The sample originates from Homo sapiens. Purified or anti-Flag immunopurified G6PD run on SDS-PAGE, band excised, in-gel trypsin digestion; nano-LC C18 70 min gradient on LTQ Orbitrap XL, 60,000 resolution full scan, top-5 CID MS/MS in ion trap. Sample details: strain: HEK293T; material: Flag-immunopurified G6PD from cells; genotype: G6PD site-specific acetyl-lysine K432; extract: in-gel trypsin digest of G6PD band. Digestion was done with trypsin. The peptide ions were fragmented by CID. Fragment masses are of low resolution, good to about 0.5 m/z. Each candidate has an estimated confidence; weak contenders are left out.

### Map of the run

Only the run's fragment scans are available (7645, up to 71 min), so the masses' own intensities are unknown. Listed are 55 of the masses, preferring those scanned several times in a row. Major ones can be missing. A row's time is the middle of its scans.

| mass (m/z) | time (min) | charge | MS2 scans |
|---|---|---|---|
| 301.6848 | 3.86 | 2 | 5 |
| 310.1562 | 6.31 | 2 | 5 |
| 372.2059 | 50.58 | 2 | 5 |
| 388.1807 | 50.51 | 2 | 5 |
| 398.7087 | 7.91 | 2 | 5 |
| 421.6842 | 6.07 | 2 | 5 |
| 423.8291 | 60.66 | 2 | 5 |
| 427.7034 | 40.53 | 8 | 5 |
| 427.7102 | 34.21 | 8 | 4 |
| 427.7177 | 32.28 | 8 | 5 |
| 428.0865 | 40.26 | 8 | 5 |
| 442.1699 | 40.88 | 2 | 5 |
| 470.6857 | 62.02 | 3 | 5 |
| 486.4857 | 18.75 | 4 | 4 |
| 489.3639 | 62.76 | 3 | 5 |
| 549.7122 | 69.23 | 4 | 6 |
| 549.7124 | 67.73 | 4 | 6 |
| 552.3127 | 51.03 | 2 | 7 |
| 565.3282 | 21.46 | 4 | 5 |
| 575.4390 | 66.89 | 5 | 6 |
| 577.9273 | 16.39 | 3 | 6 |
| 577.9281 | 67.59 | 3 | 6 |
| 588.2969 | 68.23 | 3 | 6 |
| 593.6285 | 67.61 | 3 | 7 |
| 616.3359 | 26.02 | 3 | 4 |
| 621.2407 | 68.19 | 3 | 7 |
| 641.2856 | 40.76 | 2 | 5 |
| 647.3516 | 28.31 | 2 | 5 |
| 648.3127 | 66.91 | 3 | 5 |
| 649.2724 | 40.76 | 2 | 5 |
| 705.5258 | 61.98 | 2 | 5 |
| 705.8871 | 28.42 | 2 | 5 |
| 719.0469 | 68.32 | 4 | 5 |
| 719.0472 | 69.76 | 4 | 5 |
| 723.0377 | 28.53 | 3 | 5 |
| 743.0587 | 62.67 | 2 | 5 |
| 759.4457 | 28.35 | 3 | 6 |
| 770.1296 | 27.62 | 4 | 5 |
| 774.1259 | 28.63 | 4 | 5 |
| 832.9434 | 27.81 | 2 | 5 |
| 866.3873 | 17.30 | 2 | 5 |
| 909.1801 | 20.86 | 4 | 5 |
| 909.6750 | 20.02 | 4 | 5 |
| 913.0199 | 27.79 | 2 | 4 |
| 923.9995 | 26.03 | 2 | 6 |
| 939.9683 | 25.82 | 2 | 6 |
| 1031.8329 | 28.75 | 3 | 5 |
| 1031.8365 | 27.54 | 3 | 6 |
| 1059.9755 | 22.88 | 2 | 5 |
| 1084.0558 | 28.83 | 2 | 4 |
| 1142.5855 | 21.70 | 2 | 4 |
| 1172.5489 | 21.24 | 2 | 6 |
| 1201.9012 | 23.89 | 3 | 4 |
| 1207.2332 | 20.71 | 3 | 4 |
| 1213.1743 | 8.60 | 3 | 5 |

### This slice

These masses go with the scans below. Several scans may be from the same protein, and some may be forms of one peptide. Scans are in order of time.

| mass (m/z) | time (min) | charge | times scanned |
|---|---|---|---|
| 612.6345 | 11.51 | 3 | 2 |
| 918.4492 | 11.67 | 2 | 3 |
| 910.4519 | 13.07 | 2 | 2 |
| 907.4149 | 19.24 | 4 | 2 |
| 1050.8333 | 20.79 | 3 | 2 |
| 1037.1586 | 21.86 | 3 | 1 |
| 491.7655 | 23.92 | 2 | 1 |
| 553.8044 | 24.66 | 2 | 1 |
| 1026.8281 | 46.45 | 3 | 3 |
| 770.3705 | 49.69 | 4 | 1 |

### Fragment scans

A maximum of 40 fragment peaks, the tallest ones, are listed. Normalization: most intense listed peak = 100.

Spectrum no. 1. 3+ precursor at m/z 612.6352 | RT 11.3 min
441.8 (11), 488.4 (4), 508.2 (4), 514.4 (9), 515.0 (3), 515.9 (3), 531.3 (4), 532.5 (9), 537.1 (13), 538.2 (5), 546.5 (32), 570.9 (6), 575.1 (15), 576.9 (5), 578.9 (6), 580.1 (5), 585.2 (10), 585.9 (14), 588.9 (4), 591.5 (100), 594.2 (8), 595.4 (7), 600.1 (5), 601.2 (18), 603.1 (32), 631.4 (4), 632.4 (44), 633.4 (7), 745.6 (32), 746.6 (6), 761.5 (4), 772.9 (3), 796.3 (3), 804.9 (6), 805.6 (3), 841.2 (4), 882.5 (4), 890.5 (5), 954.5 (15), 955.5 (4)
Fragment ions:
488.4 y4
632.4 y6 +GS
745.6 y7 +L
882.5 y8 +H
441.8 y8^2+
761.5 y13^2+
804.9 y14^2+ +S
954.5 b8
546.5 b9^2+ +H
603.1 b10^2+ +L
631.4 b11^2+ +G
537.1 y14^3+ or b9-H2O^2+
575.1 y15^3+ or y5
594.2 b10-H2O^2+ or b10-NH3^2+
633.4 y6 iso1
746.6 y7 iso1
955.5 b8 iso1
Proposed peptide: LNSH(cam)M(ox)NALHLGSQANR (confidence 0.65)

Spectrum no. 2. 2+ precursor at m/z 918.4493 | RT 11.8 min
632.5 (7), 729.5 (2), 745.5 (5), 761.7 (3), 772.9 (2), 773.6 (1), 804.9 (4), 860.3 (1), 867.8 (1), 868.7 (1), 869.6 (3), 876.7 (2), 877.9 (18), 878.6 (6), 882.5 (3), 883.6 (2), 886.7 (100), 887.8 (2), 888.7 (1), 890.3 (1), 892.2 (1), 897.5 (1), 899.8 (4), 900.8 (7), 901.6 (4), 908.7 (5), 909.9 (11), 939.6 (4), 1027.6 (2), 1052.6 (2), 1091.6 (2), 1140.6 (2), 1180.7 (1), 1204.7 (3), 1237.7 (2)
Fragment ions:
632.5 y6
745.5 y7 +L
939.6 y8 +H(cam)
1052.6 y9 +L
1237.7 y11 +NA
761.7 y13^2+ +HM(ox)
804.9 y14^2+ +S
897.5 b8
1091.6 b9 +H(cam)
1204.7 b10 +L
869.6 a8
Proposed peptide: LNSHM(ox)NALH(cam)LGSQANR (confidence 0.35)

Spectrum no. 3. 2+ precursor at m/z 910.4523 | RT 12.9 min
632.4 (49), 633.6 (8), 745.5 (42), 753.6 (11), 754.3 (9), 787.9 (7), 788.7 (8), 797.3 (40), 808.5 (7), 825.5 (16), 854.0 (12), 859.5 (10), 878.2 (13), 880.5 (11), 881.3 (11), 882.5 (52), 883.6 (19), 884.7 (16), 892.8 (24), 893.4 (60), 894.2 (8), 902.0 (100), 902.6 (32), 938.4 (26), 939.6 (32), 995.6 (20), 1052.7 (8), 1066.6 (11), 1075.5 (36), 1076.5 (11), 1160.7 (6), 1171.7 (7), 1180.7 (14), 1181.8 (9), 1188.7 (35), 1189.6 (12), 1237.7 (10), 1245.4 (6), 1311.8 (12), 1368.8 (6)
Fragment ions:
632.4 y6
745.5 y7 +L
882.5 y8 +H
995.6 y9 +L
1066.6 y10 +A
1180.7 y11 +N
1311.8 y12 +M
753.6 y13^2+ +H(cam)
797.3 y14^2+ +S
854.0 y15^2+ +N
754.3 b6
825.5 b7 +A
938.4 b8 +L
1075.5 b9 +H
1188.7 b10 +L
787.9 y14-H2O^2+
808.5 b7-NH3
1171.7 b10-NH3
1160.7 a10
633.6 y6 iso1
883.6 y8 iso1
1076.5 b9 iso1
1181.8 y11 iso1
1189.6 b10 iso1
Proposed peptide: LNSH(cam)MNALHLGSQANR (confidence 0.55) or LNSHM(cam)NALHLGSQANR (confidence 0.15)
The doubt is over which residue is modified.

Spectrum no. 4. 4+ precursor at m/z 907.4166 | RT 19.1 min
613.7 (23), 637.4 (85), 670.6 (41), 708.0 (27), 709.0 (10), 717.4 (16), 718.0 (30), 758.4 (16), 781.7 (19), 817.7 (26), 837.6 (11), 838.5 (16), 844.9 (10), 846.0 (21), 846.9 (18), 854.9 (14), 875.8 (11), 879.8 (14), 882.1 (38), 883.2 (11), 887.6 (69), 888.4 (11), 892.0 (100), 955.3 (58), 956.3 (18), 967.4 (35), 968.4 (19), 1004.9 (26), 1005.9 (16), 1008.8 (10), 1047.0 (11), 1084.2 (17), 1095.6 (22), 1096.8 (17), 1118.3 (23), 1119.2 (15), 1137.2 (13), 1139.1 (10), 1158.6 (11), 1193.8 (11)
Fragment ions: none
Proposed peptide: unidentified

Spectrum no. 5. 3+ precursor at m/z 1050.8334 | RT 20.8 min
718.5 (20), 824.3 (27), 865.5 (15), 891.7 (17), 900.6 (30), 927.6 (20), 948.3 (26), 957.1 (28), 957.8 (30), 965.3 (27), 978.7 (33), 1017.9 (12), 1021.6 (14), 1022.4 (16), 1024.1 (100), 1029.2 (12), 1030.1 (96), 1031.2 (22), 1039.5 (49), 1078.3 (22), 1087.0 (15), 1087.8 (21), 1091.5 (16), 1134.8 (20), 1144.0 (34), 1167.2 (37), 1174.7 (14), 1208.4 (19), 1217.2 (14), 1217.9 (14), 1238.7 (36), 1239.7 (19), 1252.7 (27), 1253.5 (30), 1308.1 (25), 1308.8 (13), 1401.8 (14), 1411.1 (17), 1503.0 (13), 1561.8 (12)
Fragment ions:
718.5 y8
865.5 y9 +M(ox)
978.7 y10 +I
1091.5 y11 +I
1238.7 y12 +F
1029.2 y19^2+
1252.7 y23^2+
927.6 y25^3+ +FQ
1561.8 b13
900.6 b15^2+ +TH
957.1 b16^2+ +I
1087.0 b18^2+ +FI
1144.0 b19^2+ +I
1217.2 b20^2+ +M(ox)
1411.1 b25^2+
891.7 b15-H2O^2+
1021.6 b17-H2O^2+
1078.3 b18-H2O^2+
1134.8 b19-H2O^2+
1208.4 b20-H2O^2+
1401.8 b25-H2O^2+
1239.7 y12 iso1
Proposed peptide: EELFQGD(cam)AFHQSDTHIFIIM(ox)GASGDLAK (confidence 0.10) or EELFQGDAFHQSDTH(cam)IFIIM(ox)GASGDLAK (confidence 0.10) or EELFQGDAFH(cam)QSDTHIFIIM(ox)GASGDLAK (confidence 0.05)
The doubt is over which residue is modified.

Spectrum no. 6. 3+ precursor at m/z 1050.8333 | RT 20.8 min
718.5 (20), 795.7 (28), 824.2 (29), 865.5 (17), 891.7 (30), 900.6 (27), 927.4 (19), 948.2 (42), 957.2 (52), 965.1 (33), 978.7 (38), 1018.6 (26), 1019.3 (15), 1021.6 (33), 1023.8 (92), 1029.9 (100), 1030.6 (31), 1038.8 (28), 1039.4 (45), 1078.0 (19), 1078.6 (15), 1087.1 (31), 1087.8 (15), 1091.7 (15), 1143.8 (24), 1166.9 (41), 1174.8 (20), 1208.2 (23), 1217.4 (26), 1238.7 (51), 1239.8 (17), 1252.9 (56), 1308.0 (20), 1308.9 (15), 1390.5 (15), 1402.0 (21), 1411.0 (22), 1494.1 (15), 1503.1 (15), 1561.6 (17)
Fragment ions:
718.5 y8
865.5 y9 +M(ox)
978.7 y10 +I
1091.7 y11 +I
1238.7 y12 +F
795.7 y15^2+ +THI
1166.9 y21^2+
1252.9 y23^2+ +GD
1390.5 y25^2+ +FQ
927.4 y25^3+
965.1 y26^3+ +L
1561.6 b13
900.6 b15^2+ +TH
957.2 b16^2+ +I
1030.6 b17^2+ +F
1087.1 b18^2+ +I
1143.8 b19^2+ +I
1217.4 b20^2+ +M(ox)
1411.0 b25^2+
1308.0 y24-H2O^2+
891.7 b15-H2O^2+
948.2 b16-H2O^2+
1021.6 b17-H2O^2+
1208.2 b20-H2O^2+
1402.0 b25-H2O^2+
1494.1 b27-H2O^2+
1239.8 y12 iso1
Proposed peptide: EELFQGDAFH(cam)QSDTHIFIIM(ox)GASGDLAK (confidence 0.15) or EELFQGDAFHQSDTH(cam)IFIIM(ox)GASGDLAK (confidence 0.10) or EELFQGDAFHQSD(cam)THIFIIM(ox)GASGDLAK (confidence 0.10)
The doubt is over which residue is modified.

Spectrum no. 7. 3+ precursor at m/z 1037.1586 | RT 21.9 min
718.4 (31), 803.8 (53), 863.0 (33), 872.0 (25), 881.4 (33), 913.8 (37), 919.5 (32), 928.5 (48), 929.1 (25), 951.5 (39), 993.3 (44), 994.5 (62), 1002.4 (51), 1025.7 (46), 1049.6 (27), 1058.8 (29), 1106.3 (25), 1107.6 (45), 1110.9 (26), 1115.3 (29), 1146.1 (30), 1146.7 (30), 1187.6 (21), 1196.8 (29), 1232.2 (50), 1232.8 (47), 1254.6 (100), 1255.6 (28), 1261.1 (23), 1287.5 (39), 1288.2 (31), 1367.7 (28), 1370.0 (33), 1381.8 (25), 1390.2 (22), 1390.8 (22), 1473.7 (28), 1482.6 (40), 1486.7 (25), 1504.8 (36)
Fragment ions:
718.4 y8
881.4 y9 +M(diox)
994.5 y10 +I
1107.6 y11 +I
1254.6 y12 +F
1367.7 y13 +I
1504.8 y14 +H
1110.9 y20^2+
1146.1 y21^2+ +A
1232.2 y23^2+ +GD
1370.0 y25^2+ +FQ
913.8 y25^3+
951.5 y26^3+ +L
872.0 b15^2+
928.5 b16^2+ +I
1002.4 b17^2+ +F
1058.8 b18^2+ +I
1115.3 b19^2+ +I
1196.8 b20^2+ +M(diox)
1390.2 b25^2+
1482.6 b27^2+ +LA
1486.7 b13-H2O
1049.6 b18-H2O^2+
1106.3 b19-H2O^2+
1187.6 b20-H2O^2+
803.8 y15^2+ or b14^2+
1473.7 b27-H2O^2+ or b27-NH3^2+
1255.6 y12 iso1
Proposed peptide: EELFQGDAFHQSDTHIFIIM(diox)GASGDLAK (confidence 0.90)

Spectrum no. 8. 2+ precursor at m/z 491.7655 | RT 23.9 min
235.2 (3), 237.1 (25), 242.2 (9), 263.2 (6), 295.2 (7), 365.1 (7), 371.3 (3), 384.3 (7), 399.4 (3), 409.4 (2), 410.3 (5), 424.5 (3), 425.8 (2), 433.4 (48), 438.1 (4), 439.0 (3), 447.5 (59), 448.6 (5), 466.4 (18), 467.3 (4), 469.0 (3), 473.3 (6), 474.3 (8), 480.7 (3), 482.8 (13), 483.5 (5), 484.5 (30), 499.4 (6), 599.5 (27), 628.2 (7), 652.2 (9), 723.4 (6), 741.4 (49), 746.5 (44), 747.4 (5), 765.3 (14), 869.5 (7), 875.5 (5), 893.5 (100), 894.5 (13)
Fragment ions:
237.1 y2 +FA
384.3 y3 +F
499.4 y4 +D
628.2 y5 +E
741.4 y6 +L
869.5 y7 +K
242.2 b2 +LK
484.5 b4 +LE
599.5 b5 +D
746.5 b6 +F
893.5 b7 +F
447.5 b7^2+
723.4 y6-H2O
466.4 b4-H2O
875.5 b7-H2O
482.8 p-H2O^2+
747.4 b6 iso1
894.5 b7 iso1
Proposed peptide: LKLEDFFA (confidence 0.99)

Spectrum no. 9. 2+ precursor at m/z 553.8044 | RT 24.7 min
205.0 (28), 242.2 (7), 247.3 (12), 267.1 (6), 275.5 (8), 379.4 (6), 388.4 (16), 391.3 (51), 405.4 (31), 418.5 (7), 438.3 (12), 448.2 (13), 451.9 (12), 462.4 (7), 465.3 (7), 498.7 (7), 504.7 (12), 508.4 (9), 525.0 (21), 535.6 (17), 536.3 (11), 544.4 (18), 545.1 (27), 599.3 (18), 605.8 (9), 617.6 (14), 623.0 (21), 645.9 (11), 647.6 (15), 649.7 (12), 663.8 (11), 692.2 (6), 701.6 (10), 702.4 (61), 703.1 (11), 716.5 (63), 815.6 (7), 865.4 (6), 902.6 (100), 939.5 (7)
Fragment ions:
391.3 y2 +WW
702.4 y5 +PTI
865.4 y6 +Y
242.2 b2 +KI
405.4 b3 +Y
716.5 b6 +PTI
902.6 b7 +W
451.9 b7^2+
388.4 b3-NH3
545.1 p-H2O^2+
Proposed peptide: KIYPTIWW (confidence 0.98)

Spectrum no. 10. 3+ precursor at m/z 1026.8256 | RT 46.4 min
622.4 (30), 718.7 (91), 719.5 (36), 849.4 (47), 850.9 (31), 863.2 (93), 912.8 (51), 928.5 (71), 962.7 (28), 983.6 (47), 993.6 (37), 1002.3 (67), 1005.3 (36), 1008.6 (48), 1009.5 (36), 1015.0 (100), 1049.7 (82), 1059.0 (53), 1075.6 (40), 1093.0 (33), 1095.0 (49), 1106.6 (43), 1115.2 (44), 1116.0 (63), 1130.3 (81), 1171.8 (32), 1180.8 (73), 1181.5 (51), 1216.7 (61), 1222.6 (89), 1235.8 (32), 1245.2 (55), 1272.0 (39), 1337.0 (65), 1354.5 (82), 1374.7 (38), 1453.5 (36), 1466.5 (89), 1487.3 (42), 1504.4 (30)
Relative to scan 7, the neutral mass is about 31.00 Da lighter. The peaks in common include that scan's b17^2+ and b18^2+. Shifted by that mass, divided by the ion's charge: scan 7's b20^2+ to 1181.5, b25^2+ to 1374.7, y20^2+ to 1095.0, y23^2+ to 1216.7, y25^2+ to 1354.5.
Fragment ions:
849.4 y9
962.7 y10 +I
1075.6 y11 +I
1222.6 y12 +F
1095.0 y20^2+
1216.7 y23^2+ +GDA
1354.5 y25^2+ +FQ
1002.3 b17^2+
1059.0 b18^2+ +I
1116.0 b19^2+ +I
1181.5 b20^2+ +M
1245.2 b22^2+ +GA
1374.7 b25^2+ +SGD
Proposed peptide: EELFQGDAFHQ(deam)SDTHIFIIMGASGDLAK (confidence 0.55) or EELFQGDAFHQSDTHIFIIMGASGDLAK isolated at M+1 (confidence 0.20)
A deamidated peptide is hard to tell from a heavier isotope of the unmodified one.

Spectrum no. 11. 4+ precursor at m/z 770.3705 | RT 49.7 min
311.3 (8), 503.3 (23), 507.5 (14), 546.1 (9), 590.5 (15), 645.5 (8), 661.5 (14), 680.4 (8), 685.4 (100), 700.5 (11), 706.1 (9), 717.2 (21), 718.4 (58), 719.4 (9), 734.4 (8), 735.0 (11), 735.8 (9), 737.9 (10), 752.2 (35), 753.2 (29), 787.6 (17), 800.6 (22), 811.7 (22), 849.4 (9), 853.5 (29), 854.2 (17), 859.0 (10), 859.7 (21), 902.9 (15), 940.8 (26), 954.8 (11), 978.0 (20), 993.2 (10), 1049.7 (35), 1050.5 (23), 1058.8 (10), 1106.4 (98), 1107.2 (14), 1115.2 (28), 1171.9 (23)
Fragment ions:
503.3 y5
590.5 y6 +S
661.5 y7 +A
718.4 y8 +G
849.4 y9 +M
854.2 y24^3+
902.9 y25^3+ +F
940.8 y26^3+ +L
1058.8 b18^2+
1115.2 b19^2+ +I
993.2 b17-H2O^2+
1049.7 b18-H2O^2+
1106.4 b19-H2O^2+
787.6 y15^2+ or b20^3+
719.4 y8 iso1
Proposed peptide: EELFQGDAFHQSDTHIFIIMGASGDLAK isolated at M+1 (confidence 0.80)

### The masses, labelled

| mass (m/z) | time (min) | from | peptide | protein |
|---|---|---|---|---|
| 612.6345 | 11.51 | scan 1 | LNSH(cam)M(ox)NALHLGSQANR (uncertain) | G6PD, if the peptide is right |
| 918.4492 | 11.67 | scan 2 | LNSHM(ox)NALH(cam)LGSQANR (only a guess) | G6PD, if the peptide is right |
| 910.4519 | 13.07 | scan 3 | LNSH(cam)MNALHLGSQANR (uncertain) | G6PD, if the peptide is right |
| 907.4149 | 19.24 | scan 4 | unlabelled | - |
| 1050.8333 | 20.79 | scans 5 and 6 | EELFQGDAFH(cam)QSDTHIFIIM(ox)GASGDLAK (only a guess) | G6PD, if the peptide is right |
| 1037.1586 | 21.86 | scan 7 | EELFQGDAFHQSDTHIFIIM(diox)GASGDLAK | G6PD |
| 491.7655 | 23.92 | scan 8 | LKLEDFFA | G6PD |
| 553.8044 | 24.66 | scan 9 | KIYPTIWW | G6PD |
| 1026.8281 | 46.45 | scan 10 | EELFQGDAFHQ(deam)SDTHIFIIMGASGDLAK (uncertain) | G6PD, if the peptide is right |
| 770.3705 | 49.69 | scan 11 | EELFQGDAFHQSDTHIFIIMGASGDLAK isolated at M+1 (uncertain) | G6PD, if the peptide is right |

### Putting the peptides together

- Scans 7, 8 and 9: 3 peptides of Glucose-6-phosphate 1-dehydrogenase (G6PD, P11413). These scans cover residues 18-45, 47-54 and 96-103 of its 515 residues. Scans 1, 2, 3, 5, 6, 10 and 11 may belong here too.